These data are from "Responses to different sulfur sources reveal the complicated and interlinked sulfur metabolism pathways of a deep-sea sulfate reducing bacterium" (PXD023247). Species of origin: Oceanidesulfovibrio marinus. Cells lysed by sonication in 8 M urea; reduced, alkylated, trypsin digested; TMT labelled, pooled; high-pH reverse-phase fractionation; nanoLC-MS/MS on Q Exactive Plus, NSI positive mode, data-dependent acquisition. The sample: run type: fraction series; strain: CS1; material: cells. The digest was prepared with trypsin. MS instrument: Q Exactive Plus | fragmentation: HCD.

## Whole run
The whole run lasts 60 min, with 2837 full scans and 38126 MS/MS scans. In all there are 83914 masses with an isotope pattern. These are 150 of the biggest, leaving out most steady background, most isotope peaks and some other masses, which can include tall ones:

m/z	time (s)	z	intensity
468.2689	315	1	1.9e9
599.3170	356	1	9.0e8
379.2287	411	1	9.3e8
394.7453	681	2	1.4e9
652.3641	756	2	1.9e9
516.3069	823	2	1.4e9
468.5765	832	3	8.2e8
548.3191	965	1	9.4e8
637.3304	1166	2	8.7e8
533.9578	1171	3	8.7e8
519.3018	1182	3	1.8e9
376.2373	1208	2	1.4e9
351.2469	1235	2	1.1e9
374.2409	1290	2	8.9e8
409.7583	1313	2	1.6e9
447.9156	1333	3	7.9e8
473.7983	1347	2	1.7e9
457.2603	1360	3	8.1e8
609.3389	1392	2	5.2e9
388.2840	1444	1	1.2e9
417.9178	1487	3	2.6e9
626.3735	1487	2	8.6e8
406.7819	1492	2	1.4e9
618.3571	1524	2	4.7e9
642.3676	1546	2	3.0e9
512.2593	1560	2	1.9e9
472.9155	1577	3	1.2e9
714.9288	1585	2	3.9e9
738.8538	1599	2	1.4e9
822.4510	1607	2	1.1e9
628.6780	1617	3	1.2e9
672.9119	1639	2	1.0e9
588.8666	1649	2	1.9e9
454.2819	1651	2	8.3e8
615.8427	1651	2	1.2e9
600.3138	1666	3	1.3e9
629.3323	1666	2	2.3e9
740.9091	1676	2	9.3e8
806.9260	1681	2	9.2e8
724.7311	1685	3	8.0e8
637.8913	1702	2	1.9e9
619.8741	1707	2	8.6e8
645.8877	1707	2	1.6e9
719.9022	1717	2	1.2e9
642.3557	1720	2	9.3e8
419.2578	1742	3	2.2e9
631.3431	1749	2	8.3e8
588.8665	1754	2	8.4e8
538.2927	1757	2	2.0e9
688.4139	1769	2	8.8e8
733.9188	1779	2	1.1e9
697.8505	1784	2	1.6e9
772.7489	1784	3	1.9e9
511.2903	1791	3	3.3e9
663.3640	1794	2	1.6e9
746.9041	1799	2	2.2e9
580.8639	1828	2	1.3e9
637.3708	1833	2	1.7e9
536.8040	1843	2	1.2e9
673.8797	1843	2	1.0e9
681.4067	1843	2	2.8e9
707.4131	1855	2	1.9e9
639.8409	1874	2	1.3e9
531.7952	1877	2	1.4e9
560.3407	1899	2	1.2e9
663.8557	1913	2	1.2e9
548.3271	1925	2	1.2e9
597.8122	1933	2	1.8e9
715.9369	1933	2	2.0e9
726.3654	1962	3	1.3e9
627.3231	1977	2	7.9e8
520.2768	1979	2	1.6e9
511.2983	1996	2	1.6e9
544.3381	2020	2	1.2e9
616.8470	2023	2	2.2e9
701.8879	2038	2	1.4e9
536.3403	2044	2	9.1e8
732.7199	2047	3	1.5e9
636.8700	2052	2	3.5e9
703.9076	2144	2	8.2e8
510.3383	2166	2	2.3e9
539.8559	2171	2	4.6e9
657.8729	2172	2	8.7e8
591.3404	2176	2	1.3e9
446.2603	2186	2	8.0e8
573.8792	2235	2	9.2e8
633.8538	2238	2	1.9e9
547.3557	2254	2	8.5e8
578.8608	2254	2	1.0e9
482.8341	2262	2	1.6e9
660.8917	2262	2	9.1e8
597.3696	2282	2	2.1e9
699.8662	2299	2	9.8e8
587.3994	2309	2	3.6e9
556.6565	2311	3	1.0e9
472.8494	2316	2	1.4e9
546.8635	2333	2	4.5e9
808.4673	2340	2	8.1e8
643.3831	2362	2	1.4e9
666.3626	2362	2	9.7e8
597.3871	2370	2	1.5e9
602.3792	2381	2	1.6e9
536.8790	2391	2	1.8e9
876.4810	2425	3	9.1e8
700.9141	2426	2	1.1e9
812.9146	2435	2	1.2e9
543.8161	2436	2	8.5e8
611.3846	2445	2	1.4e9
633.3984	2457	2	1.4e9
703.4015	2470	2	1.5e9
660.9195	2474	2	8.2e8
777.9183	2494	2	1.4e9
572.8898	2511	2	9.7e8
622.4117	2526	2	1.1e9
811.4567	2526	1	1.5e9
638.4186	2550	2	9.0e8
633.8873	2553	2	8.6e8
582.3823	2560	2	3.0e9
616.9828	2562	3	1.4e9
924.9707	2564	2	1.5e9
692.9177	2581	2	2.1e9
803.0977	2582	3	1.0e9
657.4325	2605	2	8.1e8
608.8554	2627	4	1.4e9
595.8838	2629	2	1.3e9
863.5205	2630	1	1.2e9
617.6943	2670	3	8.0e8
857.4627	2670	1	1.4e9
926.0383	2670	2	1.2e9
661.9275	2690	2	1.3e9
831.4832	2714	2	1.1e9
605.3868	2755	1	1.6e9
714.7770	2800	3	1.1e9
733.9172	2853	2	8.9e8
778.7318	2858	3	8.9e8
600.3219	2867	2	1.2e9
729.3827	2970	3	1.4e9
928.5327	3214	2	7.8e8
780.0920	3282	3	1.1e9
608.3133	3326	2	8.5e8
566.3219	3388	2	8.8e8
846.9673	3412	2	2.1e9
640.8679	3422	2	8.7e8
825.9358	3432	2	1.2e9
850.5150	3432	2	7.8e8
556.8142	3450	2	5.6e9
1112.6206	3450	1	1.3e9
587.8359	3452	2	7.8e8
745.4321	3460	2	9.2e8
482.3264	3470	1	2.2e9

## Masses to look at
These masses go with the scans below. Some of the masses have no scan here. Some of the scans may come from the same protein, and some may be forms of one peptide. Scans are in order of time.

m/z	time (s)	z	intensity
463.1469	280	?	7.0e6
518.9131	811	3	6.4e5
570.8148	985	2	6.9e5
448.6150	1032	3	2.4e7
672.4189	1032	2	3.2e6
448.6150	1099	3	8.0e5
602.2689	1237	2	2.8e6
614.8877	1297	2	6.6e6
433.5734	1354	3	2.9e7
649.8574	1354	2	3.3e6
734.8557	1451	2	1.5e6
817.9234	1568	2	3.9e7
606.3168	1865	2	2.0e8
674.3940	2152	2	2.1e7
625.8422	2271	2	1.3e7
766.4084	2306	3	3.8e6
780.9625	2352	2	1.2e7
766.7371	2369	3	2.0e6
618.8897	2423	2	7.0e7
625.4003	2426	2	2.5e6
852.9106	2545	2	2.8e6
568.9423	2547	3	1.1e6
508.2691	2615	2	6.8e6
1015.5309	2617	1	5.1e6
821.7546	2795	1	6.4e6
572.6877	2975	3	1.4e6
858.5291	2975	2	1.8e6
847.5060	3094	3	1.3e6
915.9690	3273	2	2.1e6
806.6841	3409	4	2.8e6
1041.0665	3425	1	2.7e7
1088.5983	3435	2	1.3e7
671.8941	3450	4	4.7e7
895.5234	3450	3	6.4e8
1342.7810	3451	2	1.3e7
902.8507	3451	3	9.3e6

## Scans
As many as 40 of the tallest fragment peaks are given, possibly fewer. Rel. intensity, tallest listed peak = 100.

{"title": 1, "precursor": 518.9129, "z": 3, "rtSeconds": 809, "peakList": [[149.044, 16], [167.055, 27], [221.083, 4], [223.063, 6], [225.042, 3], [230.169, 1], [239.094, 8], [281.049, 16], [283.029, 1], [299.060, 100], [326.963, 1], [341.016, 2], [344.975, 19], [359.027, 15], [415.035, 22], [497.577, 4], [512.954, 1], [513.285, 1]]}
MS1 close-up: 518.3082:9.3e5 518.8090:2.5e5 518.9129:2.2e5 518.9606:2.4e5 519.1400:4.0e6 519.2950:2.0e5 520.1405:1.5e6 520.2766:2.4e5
Labelled peaks:
cleaved tag: 230.169
p-CH4SO^3: 497.577
Interpretation: [+229.1629]-M[+15.9949]DRYENYYR
ID confidence: 60%
Also possible: something else (40%)

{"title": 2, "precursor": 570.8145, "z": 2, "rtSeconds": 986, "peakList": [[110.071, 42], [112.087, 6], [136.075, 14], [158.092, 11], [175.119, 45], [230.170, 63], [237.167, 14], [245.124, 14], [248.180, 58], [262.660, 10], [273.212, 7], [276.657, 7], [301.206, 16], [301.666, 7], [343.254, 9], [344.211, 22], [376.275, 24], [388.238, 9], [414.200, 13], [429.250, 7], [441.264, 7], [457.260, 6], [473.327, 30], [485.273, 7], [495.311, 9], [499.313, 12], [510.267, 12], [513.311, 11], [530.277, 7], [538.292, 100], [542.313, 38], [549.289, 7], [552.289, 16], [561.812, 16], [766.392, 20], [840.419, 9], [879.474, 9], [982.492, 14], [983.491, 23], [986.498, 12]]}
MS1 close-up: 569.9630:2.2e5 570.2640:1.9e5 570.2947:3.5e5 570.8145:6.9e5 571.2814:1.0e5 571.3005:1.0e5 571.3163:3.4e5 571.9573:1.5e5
Labelled peaks:
immonium R-NH3: 112.087
immonium Y: 136.075
y1-NH3: 158.092
y1: 175.119
cleaved tag: 230.170
y2-NH3: 245.124
a1: 273.212
b1: 301.206
b2: 388.238
b3-H2O: 441.264
p-H2O^2: 561.812
b6: 766.392
y8: 840.419
b7: 879.474
Interpretation: [+229.1629]-ASASYGLSR
ID confidence: 99%

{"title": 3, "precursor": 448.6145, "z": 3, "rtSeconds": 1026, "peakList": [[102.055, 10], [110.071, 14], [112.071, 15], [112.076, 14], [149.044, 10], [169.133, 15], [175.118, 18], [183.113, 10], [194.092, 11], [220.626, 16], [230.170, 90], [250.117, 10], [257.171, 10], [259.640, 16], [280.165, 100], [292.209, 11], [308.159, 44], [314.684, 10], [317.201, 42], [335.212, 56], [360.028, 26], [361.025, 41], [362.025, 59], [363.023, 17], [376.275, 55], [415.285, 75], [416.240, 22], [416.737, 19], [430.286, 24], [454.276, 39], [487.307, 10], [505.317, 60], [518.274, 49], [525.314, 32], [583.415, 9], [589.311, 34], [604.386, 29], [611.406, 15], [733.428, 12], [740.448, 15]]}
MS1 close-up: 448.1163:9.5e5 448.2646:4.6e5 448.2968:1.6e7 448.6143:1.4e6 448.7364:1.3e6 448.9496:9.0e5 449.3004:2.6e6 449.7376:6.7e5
Labelled peaks:
immonium E: 102.055
cleaved tag: 230.170
y1: 376.275
b2: 415.285
y2-H2O: 487.307
y2: 505.317
a4: 583.415
y3: 604.386
b4: 611.406
y4: 733.428
b5: 740.448
Interpretation: K[+229.1629]GPVEVEK[+229.1629]
ID confidence: 85%
Also possible: something else (15%)

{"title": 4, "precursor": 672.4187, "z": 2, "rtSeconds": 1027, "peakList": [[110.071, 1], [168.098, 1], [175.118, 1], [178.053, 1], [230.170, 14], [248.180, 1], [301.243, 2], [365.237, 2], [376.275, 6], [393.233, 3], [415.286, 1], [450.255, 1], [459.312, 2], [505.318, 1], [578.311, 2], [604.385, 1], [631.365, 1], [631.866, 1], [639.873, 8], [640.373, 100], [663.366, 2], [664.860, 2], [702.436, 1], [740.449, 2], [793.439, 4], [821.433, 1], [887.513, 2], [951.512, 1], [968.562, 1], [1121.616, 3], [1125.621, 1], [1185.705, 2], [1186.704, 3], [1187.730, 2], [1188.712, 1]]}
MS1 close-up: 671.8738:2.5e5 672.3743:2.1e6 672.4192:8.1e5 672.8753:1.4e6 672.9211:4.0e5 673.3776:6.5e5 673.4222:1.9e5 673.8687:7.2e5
Same neutral mass as scan 3, in a different charge state and at about the same time. The peaks in common include that scan's b2, b5, y1, y2 and y3.
Labelled peaks:
cleaved tag: 230.170
y1: 376.275
b2: 415.286
y2: 505.318
y3: 604.385
b5: 740.449
b7: 968.562
Interpretation: K[+229.1629]GPVEVEK[+229.1629]
ID confidence: 60%
Also possible: [+229.1629]-KGPVEVEK[+229.1629] (10%); something else (30%)

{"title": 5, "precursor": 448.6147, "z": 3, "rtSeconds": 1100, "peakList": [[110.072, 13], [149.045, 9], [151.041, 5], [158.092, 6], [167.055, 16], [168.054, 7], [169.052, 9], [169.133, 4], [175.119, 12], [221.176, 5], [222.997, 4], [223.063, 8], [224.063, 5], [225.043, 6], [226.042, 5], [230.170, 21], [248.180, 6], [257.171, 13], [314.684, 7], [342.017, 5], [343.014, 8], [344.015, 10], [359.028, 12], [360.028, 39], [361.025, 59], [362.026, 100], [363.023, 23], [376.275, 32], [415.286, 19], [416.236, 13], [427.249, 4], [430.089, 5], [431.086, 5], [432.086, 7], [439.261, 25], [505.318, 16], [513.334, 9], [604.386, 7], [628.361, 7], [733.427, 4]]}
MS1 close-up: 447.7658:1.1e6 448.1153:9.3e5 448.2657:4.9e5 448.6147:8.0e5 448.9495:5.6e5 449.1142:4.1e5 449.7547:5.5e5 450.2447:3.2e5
The same precursor as scan 3. Shared peaks include scan 3's b2, y1, y2, y3 and y4.
Labelled peaks:
cleaved tag: 230.170
y1: 376.275
b2: 415.286
y2: 505.318
y3: 604.386
y4: 733.427
Interpretation: K[+229.1629]GPVEVEK[+229.1629]
ID confidence: 80%
Also possible: [+229.1629]-KGPVEVEK[+229.1629] (10%)

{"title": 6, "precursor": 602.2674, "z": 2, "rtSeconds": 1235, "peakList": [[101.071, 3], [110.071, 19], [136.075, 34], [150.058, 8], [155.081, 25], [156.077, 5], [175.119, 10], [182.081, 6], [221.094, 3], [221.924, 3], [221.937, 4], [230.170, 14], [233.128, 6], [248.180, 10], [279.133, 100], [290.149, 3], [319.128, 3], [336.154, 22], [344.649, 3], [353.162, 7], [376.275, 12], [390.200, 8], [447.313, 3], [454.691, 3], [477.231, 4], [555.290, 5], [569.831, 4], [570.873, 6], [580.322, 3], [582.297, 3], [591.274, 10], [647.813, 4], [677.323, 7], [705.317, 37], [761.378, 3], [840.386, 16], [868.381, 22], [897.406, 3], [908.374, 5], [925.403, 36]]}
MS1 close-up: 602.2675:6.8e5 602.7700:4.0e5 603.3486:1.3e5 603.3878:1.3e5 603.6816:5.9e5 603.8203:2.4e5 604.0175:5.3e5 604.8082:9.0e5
Labelled peaks:
immonium Y: 136.075
int GP: 155.081
y1: 182.081
cleaved tag: 230.170
y2: 279.133
y3: 336.154
b1: 390.200
b2: 477.231
b3: 591.274
a4: 677.323
b4: 705.317
a5: 840.386
b5: 868.381
a6: 897.406
b6-NH3: 908.374
b6: 925.403
Interpretation: [+229.1629]-C[+57.0215]SNNYGPY
ID confidence: 99%

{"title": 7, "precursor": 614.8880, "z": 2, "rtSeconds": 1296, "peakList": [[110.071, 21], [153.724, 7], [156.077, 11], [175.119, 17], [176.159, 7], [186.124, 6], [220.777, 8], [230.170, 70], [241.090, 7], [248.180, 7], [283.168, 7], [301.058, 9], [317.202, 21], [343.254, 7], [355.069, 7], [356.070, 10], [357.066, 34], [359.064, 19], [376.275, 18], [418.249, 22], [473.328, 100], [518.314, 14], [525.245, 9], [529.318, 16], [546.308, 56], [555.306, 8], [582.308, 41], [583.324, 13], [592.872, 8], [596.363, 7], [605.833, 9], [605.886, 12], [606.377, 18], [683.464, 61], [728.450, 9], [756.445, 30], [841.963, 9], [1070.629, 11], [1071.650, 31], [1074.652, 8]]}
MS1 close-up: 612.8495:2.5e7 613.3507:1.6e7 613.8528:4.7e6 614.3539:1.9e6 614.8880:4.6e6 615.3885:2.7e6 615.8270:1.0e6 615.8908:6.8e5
Labelled peaks:
cleaved tag: 230.170
b1: 317.202
y1: 376.275
b2: 418.249
y2: 473.328
a3: 518.314
b3: 546.308
p-H2O^2: 605.886
p-NH3^2: 606.377
y4: 683.464
a5: 728.450
b5: 756.445
Interpretation: [+229.1629]-STQPLPK[+229.1629]
ID confidence: 95%

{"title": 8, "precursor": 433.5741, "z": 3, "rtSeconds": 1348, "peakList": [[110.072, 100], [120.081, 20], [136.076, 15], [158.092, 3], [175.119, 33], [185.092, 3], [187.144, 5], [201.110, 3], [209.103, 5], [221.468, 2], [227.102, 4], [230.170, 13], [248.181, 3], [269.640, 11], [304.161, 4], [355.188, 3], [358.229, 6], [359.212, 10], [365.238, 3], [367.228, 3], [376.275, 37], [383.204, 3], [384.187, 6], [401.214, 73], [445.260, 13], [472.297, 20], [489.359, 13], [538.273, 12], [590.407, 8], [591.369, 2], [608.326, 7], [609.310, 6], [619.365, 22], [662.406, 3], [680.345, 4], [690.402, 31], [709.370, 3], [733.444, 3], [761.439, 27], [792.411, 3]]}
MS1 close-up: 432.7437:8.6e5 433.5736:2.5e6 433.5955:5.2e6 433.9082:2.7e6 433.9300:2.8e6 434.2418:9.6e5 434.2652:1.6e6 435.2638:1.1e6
Labelled peaks:
immonium H: 110.072
immonium F: 120.081
y1-NH3: 158.092
y1: 175.119
y3^2: 201.110
int AH: 209.103
int PE: 227.102
cleaved tag: 230.170
y4^2: 269.640
y2: 304.161
b1: 359.212
y3-H2O: 383.204
y3-NH3: 384.187
y3: 401.214
b2: 472.297
y4: 538.273
a3: 591.369
y5: 609.310
b3: 619.365
a4: 662.406
y6: 680.345
b4: 690.402
a5: 733.444
b5: 761.439
Interpretation: [+229.1629]-ELFAAHPER
ID confidence: 99%

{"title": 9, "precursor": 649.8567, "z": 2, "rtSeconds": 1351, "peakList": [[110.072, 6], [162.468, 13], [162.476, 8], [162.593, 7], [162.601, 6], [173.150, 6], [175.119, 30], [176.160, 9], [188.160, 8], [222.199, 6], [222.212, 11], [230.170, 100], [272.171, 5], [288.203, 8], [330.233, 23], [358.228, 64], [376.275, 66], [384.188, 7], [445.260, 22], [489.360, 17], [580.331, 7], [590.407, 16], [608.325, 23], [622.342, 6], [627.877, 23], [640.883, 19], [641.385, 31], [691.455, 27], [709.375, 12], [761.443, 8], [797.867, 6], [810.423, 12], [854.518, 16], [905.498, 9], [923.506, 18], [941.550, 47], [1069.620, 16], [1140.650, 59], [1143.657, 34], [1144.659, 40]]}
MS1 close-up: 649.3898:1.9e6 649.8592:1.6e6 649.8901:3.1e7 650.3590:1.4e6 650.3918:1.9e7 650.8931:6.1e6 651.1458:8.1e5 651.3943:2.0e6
Labelled peaks:
immonium H: 110.072
y1: 175.119
cleaved tag: 230.170
y3-NH3: 384.188
b5: 761.443
Interpretation: [+229.1629]-ELFAAHPER
ID confidence: 90%
Probable co-eluting peptide: [+229.1629]-QSYTTIK[+229.1629]/2 at m/z 649.89, with y1 376.275, b2 445.260, y2 489.360, y3 590.407, b3 608.325, y4 691.455, b4 709.375, b5 810.423, y5 854.518, b6 923.506, y6 941.550

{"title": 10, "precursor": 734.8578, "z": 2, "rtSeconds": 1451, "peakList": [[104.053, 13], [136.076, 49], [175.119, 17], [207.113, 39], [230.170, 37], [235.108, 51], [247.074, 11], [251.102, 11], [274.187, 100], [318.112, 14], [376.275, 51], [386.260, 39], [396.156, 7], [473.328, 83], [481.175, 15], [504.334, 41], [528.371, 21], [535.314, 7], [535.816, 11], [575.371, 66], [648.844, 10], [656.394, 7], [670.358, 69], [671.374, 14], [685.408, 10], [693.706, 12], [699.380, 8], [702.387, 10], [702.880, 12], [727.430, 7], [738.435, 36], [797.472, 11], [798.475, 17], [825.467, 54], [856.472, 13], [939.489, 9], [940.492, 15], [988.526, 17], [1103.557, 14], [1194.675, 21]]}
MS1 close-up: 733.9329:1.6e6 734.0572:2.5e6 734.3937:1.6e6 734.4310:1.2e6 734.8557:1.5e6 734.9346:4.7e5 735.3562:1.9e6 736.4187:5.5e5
Labelled peaks:
immonium M: 104.053
immonium Y: 136.076
a2: 207.113
cleaved tag: 230.170
b2: 235.108
int MD: 247.074
int YS: 251.102
int AMD: 318.112
y1: 376.275
b4: 481.175
y2: 504.334
y3: 575.371
y4: 738.435
y5: 825.467
y6: 988.526
y7: 1103.557
Interpretation: YAMDYSYAQK[+229.1629]
ID confidence: 90%

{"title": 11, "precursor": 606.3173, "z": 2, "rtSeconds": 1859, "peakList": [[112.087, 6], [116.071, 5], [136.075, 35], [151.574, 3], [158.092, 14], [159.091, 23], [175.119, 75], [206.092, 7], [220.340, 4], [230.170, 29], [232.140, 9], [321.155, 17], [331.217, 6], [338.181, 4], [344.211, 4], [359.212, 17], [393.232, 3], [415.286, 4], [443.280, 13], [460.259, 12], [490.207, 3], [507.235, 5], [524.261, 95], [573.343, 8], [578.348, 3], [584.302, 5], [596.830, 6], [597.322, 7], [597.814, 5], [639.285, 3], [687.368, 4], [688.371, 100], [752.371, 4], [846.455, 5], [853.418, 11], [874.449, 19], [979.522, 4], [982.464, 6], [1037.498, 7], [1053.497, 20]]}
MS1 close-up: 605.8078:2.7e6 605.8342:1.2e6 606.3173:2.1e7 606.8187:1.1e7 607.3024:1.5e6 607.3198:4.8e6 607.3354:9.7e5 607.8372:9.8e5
Labelled peaks:
immonium R-NH3: 112.087
immonium Y: 136.075
y1-NH3: 158.092
immonium W: 159.091
y1: 175.119
cleaved tag: 230.170
y2-NH3: 321.155
a1: 331.217
y2: 338.181
b1: 359.212
b2: 460.259
y3-NH3: 507.235
y3: 524.261
b3: 573.343
y4: 639.285
b4: 688.371
y5: 752.371
a5: 846.455
y6: 853.418
b5: 874.449
Interpretation: [+229.1629]-ETIDWYR
ID confidence: 99%

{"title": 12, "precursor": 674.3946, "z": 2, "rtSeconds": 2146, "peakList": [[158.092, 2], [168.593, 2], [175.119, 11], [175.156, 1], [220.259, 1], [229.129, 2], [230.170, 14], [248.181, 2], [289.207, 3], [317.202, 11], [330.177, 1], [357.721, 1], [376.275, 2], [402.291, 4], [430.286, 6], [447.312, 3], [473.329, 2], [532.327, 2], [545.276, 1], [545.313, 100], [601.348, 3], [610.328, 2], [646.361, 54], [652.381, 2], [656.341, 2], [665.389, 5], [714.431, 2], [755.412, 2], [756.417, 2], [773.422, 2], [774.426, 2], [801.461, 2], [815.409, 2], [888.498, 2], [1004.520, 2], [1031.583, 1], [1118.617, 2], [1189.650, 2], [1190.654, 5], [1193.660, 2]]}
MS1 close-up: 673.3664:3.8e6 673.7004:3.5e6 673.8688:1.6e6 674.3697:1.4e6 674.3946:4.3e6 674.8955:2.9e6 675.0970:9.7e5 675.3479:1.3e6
Labelled peaks:
y1-NH3: 158.092
y1: 175.119
y2-NH3: 229.129
cleaved tag: 230.170
a1: 289.207
b1: 317.202
y3-NH3: 330.177
b4: 601.348
p-H2O^2: 665.389
b5: 714.431
b6: 801.461
b7: 888.498
y10: 1031.583
Interpretation: [+229.1629]-SGLNLSSLTAR
ID confidence: 98%

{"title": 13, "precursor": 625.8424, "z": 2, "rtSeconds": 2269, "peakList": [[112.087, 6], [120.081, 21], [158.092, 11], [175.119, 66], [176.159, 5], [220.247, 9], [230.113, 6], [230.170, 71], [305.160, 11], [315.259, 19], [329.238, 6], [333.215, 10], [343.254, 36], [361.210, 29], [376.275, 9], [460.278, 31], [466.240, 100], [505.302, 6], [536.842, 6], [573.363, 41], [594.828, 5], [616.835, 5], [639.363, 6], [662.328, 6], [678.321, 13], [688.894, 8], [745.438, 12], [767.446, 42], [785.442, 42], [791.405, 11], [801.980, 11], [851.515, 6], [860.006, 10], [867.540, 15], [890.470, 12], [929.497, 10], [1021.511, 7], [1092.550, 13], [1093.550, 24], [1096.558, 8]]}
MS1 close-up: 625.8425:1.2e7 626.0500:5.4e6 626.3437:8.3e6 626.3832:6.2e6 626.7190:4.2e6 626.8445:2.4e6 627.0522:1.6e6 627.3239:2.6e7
Labelled peaks:
immonium R-NH3: 112.087
immonium F: 120.081
y1-NH3: 158.092
y1: 175.119
cleaved tag: 230.170
y2-NH3: 305.160
a1: 333.215
b1: 361.210
b2: 460.278
y4: 466.240
b3: 573.363
p-H2O^2: 616.835
y6: 678.321
b5: 785.442
y7: 791.405
y8: 890.470
b7: 929.497
Interpretation: [+229.1629]-MVLPDGSFR
ID confidence: 99%

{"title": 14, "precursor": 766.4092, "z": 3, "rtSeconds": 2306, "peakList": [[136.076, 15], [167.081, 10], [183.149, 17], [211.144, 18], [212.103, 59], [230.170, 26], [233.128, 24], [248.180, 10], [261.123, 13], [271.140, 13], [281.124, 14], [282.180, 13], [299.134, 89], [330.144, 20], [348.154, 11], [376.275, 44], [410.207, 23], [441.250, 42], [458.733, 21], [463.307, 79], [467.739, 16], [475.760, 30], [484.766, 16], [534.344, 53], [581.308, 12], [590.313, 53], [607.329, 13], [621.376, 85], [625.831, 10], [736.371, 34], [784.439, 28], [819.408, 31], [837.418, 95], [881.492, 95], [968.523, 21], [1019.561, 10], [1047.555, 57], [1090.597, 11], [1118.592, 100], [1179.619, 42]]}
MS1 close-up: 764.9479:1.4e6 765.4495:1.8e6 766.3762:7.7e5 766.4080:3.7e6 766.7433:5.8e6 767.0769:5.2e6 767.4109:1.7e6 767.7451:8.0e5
Labelled peaks:
immonium Y: 136.076
int PL-CO: 183.149
int PL: 211.144
int PN: 212.103
cleaved tag: 230.170
int PY-CO: 233.128
int PY: 261.123
int PNS-H2O: 281.124
int PLA: 282.180
int PNS: 299.134
int SPY-H2O: 330.144
int SPY: 348.154
y1: 376.275
y6^2: 441.250
y2: 463.307
y7-H2O^2: 475.760
y7^2: 484.766
y3: 534.344
y9-H2O^2: 581.308
y9^2: 590.313
b3: 607.329
y4: 621.376
y10^2: 625.831
b4: 736.371
y5: 784.439
b5-H2O: 819.408
b5: 837.418
y6: 881.492
y7: 968.523
a7: 1019.561
b7: 1047.555
a8: 1090.597
b8: 1118.592
y9: 1179.619
Interpretation: [+229.1629]-FTEETPLAPNSPYSASK[+229.1629]
ID confidence: 99%

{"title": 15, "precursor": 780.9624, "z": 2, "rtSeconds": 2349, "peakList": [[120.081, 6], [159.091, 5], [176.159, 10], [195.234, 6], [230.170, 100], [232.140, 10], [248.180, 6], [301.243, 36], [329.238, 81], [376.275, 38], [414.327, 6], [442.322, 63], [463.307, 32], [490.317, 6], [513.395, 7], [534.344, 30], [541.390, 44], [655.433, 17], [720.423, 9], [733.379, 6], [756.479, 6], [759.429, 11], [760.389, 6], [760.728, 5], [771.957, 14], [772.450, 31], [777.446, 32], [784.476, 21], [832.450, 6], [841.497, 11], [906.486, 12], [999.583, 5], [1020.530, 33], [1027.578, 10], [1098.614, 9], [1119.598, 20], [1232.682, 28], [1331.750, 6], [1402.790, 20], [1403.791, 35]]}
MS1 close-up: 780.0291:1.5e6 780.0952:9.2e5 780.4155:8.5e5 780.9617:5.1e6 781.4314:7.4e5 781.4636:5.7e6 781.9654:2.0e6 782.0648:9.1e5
Labelled peaks:
immonium W: 159.091
cleaved tag: 230.170
a1: 301.243
b1: 329.238
y1: 376.275
a2: 414.327
b2: 442.322
y2: 463.307
a3: 513.395
y3: 534.344
b3: 541.390
b4: 655.433
y4: 720.423
a5: 756.479
y5-H2O: 759.429
p-H2O^2: 771.957
p-NH3^2: 772.450
y5: 777.446
b5: 784.476
b6: 841.497
y6: 906.486
a7: 999.583
y7: 1020.530
b7: 1027.578
b8: 1098.614
y8: 1119.598
y9: 1232.682
Interpretation: [+229.1629]-VLVNEGWASK[+229.1629]
ID confidence: 99%

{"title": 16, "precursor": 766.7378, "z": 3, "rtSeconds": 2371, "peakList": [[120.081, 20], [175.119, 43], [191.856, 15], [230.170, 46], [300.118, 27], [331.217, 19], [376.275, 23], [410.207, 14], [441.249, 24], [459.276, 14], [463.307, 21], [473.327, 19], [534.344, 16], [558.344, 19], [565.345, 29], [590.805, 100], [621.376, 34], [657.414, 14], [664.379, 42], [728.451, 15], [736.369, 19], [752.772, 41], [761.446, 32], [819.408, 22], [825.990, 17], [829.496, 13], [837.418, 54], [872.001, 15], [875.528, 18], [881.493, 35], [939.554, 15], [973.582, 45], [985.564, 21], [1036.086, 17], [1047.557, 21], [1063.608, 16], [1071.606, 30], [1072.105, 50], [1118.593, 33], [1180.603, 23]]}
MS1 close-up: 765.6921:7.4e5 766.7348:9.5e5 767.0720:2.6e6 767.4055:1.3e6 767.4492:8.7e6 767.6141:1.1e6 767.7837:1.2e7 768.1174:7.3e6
Relative to scan 14, the neutral mass is about 0.99 Da heavier. Shared peaks include that scan's b7, b8, y1, y2, y3, y4, y6 and y6^2. Shifted by that mass, divided by the ion's charge: scan 14's y9 to 1180.603, y9^2 to 590.805.
Labelled peaks:
immonium F: 120.081
cleaved tag: 230.170
int PN[+0.9840]S: 300.118
y1: 376.275
y6^2: 441.249
y2: 463.307
y3: 534.344
y9^2: 590.805
y4: 621.376
b4: 736.369
b5-H2O: 819.408
b5: 837.418
y6: 881.493
b7: 1047.557
b8: 1118.593
y9: 1180.603
Interpretation: [+229.1629]-FTEETPLAPN[+0.9840]SPYSASK[+229.1629]
ID confidence: 95%

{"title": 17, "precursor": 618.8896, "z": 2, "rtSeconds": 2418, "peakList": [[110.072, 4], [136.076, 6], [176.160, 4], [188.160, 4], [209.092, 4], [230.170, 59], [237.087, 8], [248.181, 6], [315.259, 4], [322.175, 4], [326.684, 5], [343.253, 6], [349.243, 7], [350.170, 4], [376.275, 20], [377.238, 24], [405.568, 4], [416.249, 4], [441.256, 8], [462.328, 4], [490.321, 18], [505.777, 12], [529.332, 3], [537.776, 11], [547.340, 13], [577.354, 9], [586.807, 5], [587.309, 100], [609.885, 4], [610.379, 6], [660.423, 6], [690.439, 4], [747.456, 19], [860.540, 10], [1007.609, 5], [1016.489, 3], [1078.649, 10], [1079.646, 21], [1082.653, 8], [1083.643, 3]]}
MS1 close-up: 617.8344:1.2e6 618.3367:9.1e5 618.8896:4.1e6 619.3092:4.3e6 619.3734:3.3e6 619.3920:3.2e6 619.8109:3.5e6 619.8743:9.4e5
Labelled peaks:
cleaved tag: 230.170
a1: 349.243
y1: 376.275
b1: 377.238
a2: 462.328
b2: 490.321
y3-H2O: 529.332
y3: 547.340
b3: 577.354
p-H2O^2: 609.885
p-NH3^2: 610.379
y4: 660.423
b4: 690.439
b5: 747.456
y6: 860.540
Interpretation: [+229.1629]-FISLGNK[+229.1629]
ID confidence: 99%

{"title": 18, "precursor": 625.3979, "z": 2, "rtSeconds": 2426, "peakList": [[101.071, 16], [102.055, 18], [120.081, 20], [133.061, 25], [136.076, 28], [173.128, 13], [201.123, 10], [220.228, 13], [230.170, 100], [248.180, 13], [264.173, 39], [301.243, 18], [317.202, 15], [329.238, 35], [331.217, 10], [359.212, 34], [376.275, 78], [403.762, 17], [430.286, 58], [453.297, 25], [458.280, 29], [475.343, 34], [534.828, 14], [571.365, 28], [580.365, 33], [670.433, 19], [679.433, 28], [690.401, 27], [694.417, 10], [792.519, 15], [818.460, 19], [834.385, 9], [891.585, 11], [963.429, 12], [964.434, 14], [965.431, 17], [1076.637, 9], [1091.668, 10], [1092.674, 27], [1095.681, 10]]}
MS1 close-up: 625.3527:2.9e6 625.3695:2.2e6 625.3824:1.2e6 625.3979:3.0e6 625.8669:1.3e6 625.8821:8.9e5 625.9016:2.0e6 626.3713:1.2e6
Labelled peaks:
immonium E: 102.055
immonium F: 120.081
cleaved tag: 230.170
a1: 331.217
b1: 359.212
y1: 376.275
a2: 430.286
b2: 458.280
b3: 571.365
y3: 580.365
b4: 670.433
y4: 679.433
y5: 792.519
y6: 891.585
Interpretation: [+229.1629]-EVIVGFK[+229.1629]
ID confidence: 99%

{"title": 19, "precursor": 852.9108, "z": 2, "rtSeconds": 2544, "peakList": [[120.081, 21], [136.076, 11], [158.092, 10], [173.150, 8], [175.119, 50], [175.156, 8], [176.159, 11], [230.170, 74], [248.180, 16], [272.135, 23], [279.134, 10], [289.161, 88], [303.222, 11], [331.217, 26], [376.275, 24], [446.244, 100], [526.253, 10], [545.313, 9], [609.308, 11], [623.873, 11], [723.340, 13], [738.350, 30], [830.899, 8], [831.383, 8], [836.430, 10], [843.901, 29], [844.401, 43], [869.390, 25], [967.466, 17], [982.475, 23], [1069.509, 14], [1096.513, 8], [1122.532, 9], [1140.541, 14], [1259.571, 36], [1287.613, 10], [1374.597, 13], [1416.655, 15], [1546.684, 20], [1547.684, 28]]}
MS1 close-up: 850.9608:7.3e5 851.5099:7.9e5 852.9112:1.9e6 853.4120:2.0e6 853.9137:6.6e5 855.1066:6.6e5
Labelled peaks:
immonium F: 120.081
immonium Y: 136.076
y1-NH3: 158.092
y1: 175.119
cleaved tag: 230.170
y2-NH3: 272.135
y2: 289.161
a1: 303.222
b1: 331.217
b2: 446.244
b3: 609.308
y6: 723.340
b4: 738.350
y7: 836.430
p-H2O^2: 843.901
p-NH3^2: 844.401
b5: 869.390
y8: 967.466
b6: 982.475
b7: 1069.509
y9: 1096.513
b8-H2O: 1122.532
b8: 1140.541
y10: 1259.571
b9: 1287.613
y11: 1374.597
b10: 1416.655
Interpretation: [+229.1629]-TDYEMLSAFENR
ID confidence: 99%

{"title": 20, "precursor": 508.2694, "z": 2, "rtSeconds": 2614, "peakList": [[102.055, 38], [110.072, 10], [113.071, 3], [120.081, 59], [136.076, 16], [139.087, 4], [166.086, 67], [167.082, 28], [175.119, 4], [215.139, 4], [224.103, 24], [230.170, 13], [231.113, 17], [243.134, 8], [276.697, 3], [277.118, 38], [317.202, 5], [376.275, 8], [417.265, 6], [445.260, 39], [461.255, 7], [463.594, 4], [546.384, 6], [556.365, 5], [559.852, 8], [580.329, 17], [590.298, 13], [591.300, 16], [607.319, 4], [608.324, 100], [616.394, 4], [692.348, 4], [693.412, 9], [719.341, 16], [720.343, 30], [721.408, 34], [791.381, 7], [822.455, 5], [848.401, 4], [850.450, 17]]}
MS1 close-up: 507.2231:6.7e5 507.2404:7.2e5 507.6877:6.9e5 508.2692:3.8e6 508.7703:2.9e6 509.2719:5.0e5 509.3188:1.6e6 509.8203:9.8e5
Labelled peaks:
immonium E: 102.055
immonium F: 120.081
immonium Y: 136.076
y1: 166.086
int LE-CO: 215.139
cleaved tag: 230.170
int LE: 243.134
y2-H2O: 277.118
b1: 317.202
a3: 417.265
b3: 445.260
a4: 580.329
b4: 608.324
a5: 693.412
b5: 721.408
a6: 822.455
b6: 850.450
Interpretation: [+229.1629]-SGAYLEF
ID confidence: 95%

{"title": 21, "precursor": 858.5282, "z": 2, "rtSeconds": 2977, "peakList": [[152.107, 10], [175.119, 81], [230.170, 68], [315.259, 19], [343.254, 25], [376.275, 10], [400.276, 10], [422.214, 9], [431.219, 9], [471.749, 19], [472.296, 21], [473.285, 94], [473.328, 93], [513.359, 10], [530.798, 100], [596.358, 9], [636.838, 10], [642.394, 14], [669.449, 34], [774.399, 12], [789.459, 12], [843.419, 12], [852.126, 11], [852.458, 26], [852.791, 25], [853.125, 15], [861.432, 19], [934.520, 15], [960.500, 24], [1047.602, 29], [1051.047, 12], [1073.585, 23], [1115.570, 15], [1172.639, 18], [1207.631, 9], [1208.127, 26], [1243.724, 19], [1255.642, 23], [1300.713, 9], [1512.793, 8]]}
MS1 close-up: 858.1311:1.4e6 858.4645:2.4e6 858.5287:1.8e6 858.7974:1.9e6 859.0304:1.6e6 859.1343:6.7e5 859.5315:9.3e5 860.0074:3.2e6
Labelled peaks:
cleaved tag: 230.170
y1: 376.275
b2: 400.276
y2: 473.328
b3: 513.359
y4: 669.449
b7: 934.520
b8: 1047.602
b10: 1243.724
Interpretation: [+229.1629]-GLLNSYGLPVPK[+229.1629]
ID confidence: 95%

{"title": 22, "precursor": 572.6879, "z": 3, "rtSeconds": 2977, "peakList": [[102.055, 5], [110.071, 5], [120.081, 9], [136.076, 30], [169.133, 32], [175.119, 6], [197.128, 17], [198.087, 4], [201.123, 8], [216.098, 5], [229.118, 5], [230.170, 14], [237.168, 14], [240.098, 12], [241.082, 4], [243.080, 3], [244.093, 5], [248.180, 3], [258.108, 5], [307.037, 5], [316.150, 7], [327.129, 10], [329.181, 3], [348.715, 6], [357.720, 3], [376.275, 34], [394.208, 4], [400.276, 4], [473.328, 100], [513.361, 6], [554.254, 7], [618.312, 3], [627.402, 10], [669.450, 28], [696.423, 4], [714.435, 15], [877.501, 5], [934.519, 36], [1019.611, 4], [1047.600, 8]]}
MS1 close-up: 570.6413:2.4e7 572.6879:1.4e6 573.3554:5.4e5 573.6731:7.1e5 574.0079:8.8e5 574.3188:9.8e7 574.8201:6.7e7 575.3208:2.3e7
Same neutral mass as scan 21, in a different charge state and at about the same time. The peaks in common include that scan's b2, b3, b7, b8, y1, y2 and y4.
Labelled peaks:
immonium Y: 136.076
int PV-CO: 169.133
int PV: 197.128
cleaved tag: 230.170
y2^2: 237.168
y1: 376.275
b2: 400.276
y2: 473.328
b3: 513.361
b4: 627.402
y4: 669.450
b5-H2O: 696.423
b5: 714.435
b6: 877.501
b7: 934.519
a8: 1019.611
b8: 1047.600
Interpretation: [+229.1629]-GLLNSYGLPVPK[+229.1629]
ID confidence: 99%

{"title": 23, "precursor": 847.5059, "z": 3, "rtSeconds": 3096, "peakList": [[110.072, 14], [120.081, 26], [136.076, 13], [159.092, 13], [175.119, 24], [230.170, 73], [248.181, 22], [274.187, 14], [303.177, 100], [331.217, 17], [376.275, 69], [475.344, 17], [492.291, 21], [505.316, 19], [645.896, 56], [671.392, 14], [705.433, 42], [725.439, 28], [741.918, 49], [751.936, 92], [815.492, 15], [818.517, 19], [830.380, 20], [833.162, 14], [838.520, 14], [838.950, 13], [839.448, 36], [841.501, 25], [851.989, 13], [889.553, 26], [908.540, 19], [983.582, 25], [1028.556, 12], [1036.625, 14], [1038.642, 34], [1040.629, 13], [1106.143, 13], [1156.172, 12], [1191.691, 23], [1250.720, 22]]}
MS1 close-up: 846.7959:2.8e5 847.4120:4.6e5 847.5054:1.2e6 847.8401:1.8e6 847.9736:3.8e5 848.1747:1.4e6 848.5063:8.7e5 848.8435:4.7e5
Labelled peaks:
immonium Y: 136.076
cleaved tag: 230.170
b1: 331.217
y1: 376.275
y2: 475.344
b8^2: 645.896
y4: 725.439
b10^2: 751.936
y5: 838.520
p-H2O^3: 841.501
b12^2: 851.989
b13^2: 908.540
y14^2: 983.582
y7: 1038.642
y9: 1250.720
Interpretation: [+229.1629]-TMLSTLGK[+229.1629]PDSLISYVK[+229.1629]
ID confidence: 99%

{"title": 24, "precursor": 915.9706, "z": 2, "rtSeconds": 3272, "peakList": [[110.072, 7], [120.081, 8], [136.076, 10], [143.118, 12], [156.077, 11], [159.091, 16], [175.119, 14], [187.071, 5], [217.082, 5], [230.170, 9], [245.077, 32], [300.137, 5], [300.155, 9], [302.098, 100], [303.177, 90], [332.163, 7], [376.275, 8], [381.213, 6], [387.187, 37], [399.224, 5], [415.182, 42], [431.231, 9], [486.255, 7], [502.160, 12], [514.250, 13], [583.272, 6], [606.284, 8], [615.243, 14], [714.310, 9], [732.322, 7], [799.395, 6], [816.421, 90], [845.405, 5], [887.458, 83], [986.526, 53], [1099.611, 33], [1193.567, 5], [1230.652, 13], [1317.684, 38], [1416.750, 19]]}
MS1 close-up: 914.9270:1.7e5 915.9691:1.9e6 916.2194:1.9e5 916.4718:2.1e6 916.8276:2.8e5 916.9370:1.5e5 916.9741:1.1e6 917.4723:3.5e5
Labelled peaks:
y1: 175.119
int EG: 187.071
a2: 217.082
b2: 245.077
int EGI: 300.155
b3: 302.098
y2: 303.177
int SML: 332.163
a4: 387.187
int EGIV: 399.224
b4: 415.182
int IVSM: 431.231
a5: 486.255
b5: 514.250
b6-H2O: 583.272
y5: 606.284
b7-H2O: 714.310
b7: 732.322
y7-NH3: 799.395
y7: 816.421
b8: 845.405
y8: 887.458
y9: 986.526
y10: 1099.611
y11: 1230.652
y12: 1317.684
y13: 1416.750
Interpretation: DEGIVSMLVAPLSTDQR
ID confidence: 99%

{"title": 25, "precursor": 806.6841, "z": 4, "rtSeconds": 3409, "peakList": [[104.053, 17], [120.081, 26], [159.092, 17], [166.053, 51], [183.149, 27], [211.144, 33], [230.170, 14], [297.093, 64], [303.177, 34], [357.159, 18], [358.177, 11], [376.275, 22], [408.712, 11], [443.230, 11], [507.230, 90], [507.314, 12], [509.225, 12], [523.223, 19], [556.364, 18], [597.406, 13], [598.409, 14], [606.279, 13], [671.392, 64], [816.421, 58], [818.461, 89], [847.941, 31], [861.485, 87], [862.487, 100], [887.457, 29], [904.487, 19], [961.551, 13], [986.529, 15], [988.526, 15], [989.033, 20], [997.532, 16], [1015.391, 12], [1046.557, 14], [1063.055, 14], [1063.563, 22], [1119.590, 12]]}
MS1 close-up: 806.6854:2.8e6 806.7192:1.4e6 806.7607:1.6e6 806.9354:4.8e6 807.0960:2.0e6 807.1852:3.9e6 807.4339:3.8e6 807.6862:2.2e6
Against scan 24, this peptide measures about 1392.78 Da heavier. Shared peaks include scan 24's y2, y5, y7, y8 and y9.
Labelled peaks:
immonium M: 104.053
immonium F: 120.081
cleaved tag: 230.170
y2: 303.177
y7^2: 408.712
y5: 606.279
y7: 816.421
b11^2: 847.941
y8: 887.457
b12^2: 904.487
y9: 986.529
b14-H2O^2: 988.526
b14-H2O^2+i: 989.033
b14^2: 997.532
b15^2: 1063.055
b15^2+i: 1063.563
b16^2: 1119.590
Interpretation: [+229.1629]-FQYPEAAK[+229.1629]DEGIVSMLVAPLSTDQR
ID confidence: 90%

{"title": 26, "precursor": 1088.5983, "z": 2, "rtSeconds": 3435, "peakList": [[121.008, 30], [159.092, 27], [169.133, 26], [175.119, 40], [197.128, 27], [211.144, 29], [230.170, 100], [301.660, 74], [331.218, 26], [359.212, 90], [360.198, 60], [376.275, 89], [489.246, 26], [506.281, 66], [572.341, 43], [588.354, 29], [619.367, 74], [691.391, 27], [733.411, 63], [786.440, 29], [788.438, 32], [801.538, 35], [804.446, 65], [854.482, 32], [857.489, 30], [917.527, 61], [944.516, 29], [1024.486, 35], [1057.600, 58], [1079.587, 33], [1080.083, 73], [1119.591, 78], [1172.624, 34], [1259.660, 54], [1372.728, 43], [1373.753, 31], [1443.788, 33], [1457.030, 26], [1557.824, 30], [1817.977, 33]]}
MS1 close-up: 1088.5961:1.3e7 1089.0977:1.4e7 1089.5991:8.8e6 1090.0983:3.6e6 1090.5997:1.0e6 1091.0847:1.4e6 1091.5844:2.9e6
Labelled peaks:
y1: 175.119
cleaved tag: 230.170
a1: 331.218
b1: 359.212
y3: 360.198
y4: 489.246
b2: 506.281
b3: 619.367
b4: 733.411
y7: 786.440
b5: 804.446
y8: 857.489
b6: 917.527
y9: 944.516
y10: 1057.600
p-H2O^2: 1079.587
p-NH3^2: 1080.083
b8: 1119.591
y11: 1172.624
y12: 1259.660
y13: 1372.728
y14: 1443.788
y15: 1557.824
y17: 1817.977
Interpretation: [+229.1629]-EFLNAISDISALAIENAR
ID confidence: 99%

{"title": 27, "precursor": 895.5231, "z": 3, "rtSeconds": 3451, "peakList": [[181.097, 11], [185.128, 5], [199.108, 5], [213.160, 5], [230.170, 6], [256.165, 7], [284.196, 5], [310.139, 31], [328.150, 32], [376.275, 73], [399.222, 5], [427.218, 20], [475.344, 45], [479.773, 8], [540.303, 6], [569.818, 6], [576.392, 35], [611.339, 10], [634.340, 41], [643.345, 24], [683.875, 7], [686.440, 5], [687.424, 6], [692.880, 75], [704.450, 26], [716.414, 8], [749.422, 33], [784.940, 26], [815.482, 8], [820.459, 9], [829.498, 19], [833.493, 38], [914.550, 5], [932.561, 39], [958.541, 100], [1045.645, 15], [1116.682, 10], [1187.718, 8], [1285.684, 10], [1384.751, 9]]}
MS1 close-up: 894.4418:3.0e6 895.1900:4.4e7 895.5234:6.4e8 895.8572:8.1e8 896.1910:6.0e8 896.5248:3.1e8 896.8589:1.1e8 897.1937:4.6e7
Labelled peaks:
int PT-H2O: 181.097
int IA: 185.128
int PT: 199.108
int VI: 213.160
cleaved tag: 230.170
int IAA: 256.165
int VIA: 284.196
int EPT-H2O: 310.139
int EPT: 328.150
y1: 376.275
int PTEV: 427.218
y2: 475.344
int PTEVI: 540.303
y3: 576.392
int PTEVIA: 611.339
y4-H2O: 686.440
y4-NH3: 687.424
y4: 704.450
b5: 716.414
y13^2: 815.482
b6: 829.498
y5: 833.493
y6-H2O: 914.550
y6: 932.561
b7: 958.541
y7: 1045.645
y8: 1116.682
y9: 1187.718
b10: 1285.684
b11: 1384.751
Interpretation: [+229.1629]-AINSTLEPTEVIAAIVEQTVK[+229.1629]
ID confidence: 99%

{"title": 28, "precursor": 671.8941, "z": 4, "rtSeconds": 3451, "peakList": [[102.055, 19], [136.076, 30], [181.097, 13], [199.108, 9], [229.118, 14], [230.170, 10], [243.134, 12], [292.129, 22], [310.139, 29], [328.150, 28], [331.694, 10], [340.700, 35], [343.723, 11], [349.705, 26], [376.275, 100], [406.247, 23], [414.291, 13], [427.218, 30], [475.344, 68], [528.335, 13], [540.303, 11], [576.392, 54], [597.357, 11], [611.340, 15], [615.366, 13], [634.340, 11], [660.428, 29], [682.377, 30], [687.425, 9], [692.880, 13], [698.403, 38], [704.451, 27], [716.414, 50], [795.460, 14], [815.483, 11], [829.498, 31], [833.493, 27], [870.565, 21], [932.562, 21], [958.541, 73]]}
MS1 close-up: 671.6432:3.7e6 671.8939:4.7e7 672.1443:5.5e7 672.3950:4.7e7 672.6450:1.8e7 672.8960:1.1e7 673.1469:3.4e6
Same neutral mass as scan 27, at another charge and at about the same time. The peaks in common include scan 27's b7, y1, y2, y3, y4, y5, y6 and y13^2.
Labelled peaks:
immonium E: 102.055
int PT-H2O: 181.097
int PT: 199.108
int EV: 229.118
cleaved tag: 230.170
int LE: 243.134
int EPT-H2O: 310.139
int EPT: 328.150
y4-H2O^2: 343.723
y1: 376.275
b2: 414.291
int PTEV: 427.218
y2: 475.344
b3: 528.335
int PTEVI: 540.303
y3: 576.392
b4-H2O: 597.357
int PTEVIA: 611.340
b4: 615.366
y4-NH3: 687.425
b5-H2O: 698.403
y4: 704.451
b5: 716.414
y13^2: 815.483
b6: 829.498
y5: 833.493
y6: 932.562
b7: 958.541
Interpretation: [+229.1629]-AINSTLEPTEVIAAIVEQTVK[+229.1629]
ID confidence: 99%

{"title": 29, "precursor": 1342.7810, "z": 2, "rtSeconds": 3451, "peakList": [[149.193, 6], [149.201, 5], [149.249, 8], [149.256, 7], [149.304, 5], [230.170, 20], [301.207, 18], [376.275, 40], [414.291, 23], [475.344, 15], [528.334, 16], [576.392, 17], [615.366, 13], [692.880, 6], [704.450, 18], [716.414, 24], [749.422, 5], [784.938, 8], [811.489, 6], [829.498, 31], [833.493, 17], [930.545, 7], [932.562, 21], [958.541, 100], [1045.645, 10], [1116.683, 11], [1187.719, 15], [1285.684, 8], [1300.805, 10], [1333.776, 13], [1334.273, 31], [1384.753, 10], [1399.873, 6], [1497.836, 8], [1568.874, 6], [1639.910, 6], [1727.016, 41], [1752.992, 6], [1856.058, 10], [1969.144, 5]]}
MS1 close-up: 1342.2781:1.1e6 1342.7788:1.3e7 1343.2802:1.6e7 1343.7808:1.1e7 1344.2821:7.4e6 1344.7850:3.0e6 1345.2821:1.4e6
Same neutral mass as scan 27, in a different charge state and at about the same time. The peaks in common include that scan's y2, y3, y4, y5, y6, y7, y8 and y9.
Labelled peaks:
cleaved tag: 230.170
b1: 301.207
y1: 376.275
b2: 414.291
y2: 475.344
b3: 528.334
y3: 576.392
b4: 615.366
y4: 704.450
b5: 716.414
b6-H2O: 811.489
b6: 829.498
y5: 833.493
a7: 930.545
y6: 932.562
b7: 958.541
y7: 1045.645
y8: 1116.683
y9: 1187.719
b10: 1285.684
y10: 1300.805
p-H2O^2: 1333.776
p-NH3^2: 1334.273
b11: 1384.753
y11: 1399.873
b12: 1497.836
b13: 1568.874
b14: 1639.910
y14: 1727.016
b15: 1752.992
y15: 1856.058
y16: 1969.144
Interpretation: [+229.1629]-AINSTLEPTEVIAAIVEQTVK[+229.1629]
ID confidence: 99%

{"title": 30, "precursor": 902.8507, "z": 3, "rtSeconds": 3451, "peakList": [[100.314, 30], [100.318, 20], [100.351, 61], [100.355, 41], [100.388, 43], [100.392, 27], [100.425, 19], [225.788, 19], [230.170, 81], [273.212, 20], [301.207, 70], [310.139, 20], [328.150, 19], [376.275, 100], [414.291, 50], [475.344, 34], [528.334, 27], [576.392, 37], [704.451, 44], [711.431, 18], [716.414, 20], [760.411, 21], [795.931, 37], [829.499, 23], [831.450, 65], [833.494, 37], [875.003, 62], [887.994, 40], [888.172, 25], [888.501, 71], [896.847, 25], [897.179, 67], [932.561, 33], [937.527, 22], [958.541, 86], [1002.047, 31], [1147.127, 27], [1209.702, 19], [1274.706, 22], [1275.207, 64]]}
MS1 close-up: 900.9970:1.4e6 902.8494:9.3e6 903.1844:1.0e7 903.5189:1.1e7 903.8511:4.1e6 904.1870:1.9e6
Labelled peaks: none made
Interpretation: none found

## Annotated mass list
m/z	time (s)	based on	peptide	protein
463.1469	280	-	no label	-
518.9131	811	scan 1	[+229.1629]-M[+15.9949]DRYENYYR (uncertain)	GAF domain-containing protein (A0A6P1ZK94), if the peptide is right
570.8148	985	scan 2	[+229.1629]-ASASYGLSR	GAF domain-containing protein (A0A6P1ZK94)
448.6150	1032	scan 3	K[+229.1629]GPVEVEK[+229.1629]	GAF domain-containing protein (A0A6P1ZK94)
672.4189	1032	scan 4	K[+229.1629]GPVEVEK[+229.1629] (uncertain)	GAF domain-containing protein (A0A6P1ZK94), if the peptide is right
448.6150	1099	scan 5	K[+229.1629]GPVEVEK[+229.1629] (site uncertain)	GAF domain-containing protein (A0A6P1ZK94)
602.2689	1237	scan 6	[+229.1629]-C[+57.0215]SNNYGPY	rfbB
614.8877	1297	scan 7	[+229.1629]-STQPLPK[+229.1629]	CoA-binding protein (A0ABX6NE19)
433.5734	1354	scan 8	[+229.1629]-ELFAAHPER	peptidoglycan lytic exotransglycosylase (A0ABX6NLD6)
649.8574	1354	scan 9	[+229.1629]-ELFAAHPER	peptidoglycan lytic exotransglycosylase (A0ABX6NLD6)
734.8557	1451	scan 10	YAMDYSYAQK[+229.1629]	rfbB
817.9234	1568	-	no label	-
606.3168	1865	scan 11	[+229.1629]-ETIDWYR	rfbB
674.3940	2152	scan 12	[+229.1629]-SGLNLSSLTAR	CoA-binding protein (A0ABX6NE19)
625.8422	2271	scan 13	[+229.1629]-MVLPDGSFR	peptidoglycan lytic exotransglycosylase (A0ABX6NLD6)
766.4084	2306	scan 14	[+229.1629]-FTEETPLAPNSPYSASK[+229.1629]	rfbB
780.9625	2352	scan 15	[+229.1629]-VLVNEGWASK[+229.1629]	peptidoglycan lytic exotransglycosylase (A0ABX6NLD6)
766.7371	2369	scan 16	[+229.1629]-FTEETPLAPN[+0.9840]SPYSASK[+229.1629]	rfbB
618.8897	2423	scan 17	[+229.1629]-FISLGNK[+229.1629]	CoA-binding protein (A0ABX6NE19)
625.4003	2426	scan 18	[+229.1629]-EVIVGFK[+229.1629]	CoA-binding protein (A0ABX6NE19)
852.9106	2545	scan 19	[+229.1629]-TDYEMLSAFENR	GAF domain-containing protein (A0A6P1ZK94)
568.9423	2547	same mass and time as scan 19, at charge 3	[+229.1629]-TDYEMLSAFENR	GAF domain-containing protein (A0A6P1ZK94)
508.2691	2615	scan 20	[+229.1629]-SGAYLEF	rfbB
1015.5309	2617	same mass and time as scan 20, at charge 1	[+229.1629]-SGAYLEF	rfbB
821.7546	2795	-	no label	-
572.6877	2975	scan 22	[+229.1629]-GLLNSYGLPVPK[+229.1629]	CoA-binding protein (A0ABX6NE19)
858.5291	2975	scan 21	[+229.1629]-GLLNSYGLPVPK[+229.1629]	CoA-binding protein (A0ABX6NE19)
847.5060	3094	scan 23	[+229.1629]-TMLSTLGK[+229.1629]PDSLISYVK[+229.1629]	rfbB
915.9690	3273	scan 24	DEGIVSMLVAPLSTDQR	GAF domain-containing protein (A0A6P1ZK94)
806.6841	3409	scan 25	[+229.1629]-FQYPEAAK[+229.1629]DEGIVSMLVAPLSTDQR	GAF domain-containing protein (A0A6P1ZK94)
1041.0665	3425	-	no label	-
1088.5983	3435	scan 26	[+229.1629]-EFLNAISDISALAIENAR	GAF domain-containing protein (A0A6P1ZK94)
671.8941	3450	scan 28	[+229.1629]-AINSTLEPTEVIAAIVEQTVK[+229.1629]	GAF domain-containing protein (A0A6P1ZK94)
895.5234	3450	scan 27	[+229.1629]-AINSTLEPTEVIAAIVEQTVK[+229.1629]	GAF domain-containing protein (A0A6P1ZK94)
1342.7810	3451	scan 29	[+229.1629]-AINSTLEPTEVIAAIVEQTVK[+229.1629]	GAF domain-containing protein (A0A6P1ZK94)
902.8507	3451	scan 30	no label	-

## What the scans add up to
- Scans 2, 3, 5, 19, 24, 25, 26, 27, 28 and 29: 7 peptides of GAF domain-containing protein (DQK91_11215, A0A6P1ZK94). These scans cover residues 17-37, 58-66, 71-78, 102-126, 147-164 and 171-182 of its 186 residues. Scans 1 and 4 may belong here too.
- Scans 6, 10, 11, 14, 16, 20 and 23: 6 peptides of dTDP-glucose 4,6-dehydratase (rfbB, A0ABX6NBG7). These scans cover residues 141-157, 180-187, 258-274, 283-292, 308-314 and 325-331 of its 340 residues.
- Scans 7, 12, 17, 18, 21 and 22: 5 peptides of CoA-binding protein (E8L03_07870, A0ABX6NE19). These scans cover residues 186-192, 294-300, 324-334, 494-505 and 589-595 of its 711 residues.
- Scans 8, 9, 13 and 15: 3 peptides of peptidoglycan lytic exotransglycosylase (E8L03_19950, A0ABX6NLD6). These scans cover residues 205-213, 231-240 and 250-258 of its 374 residues.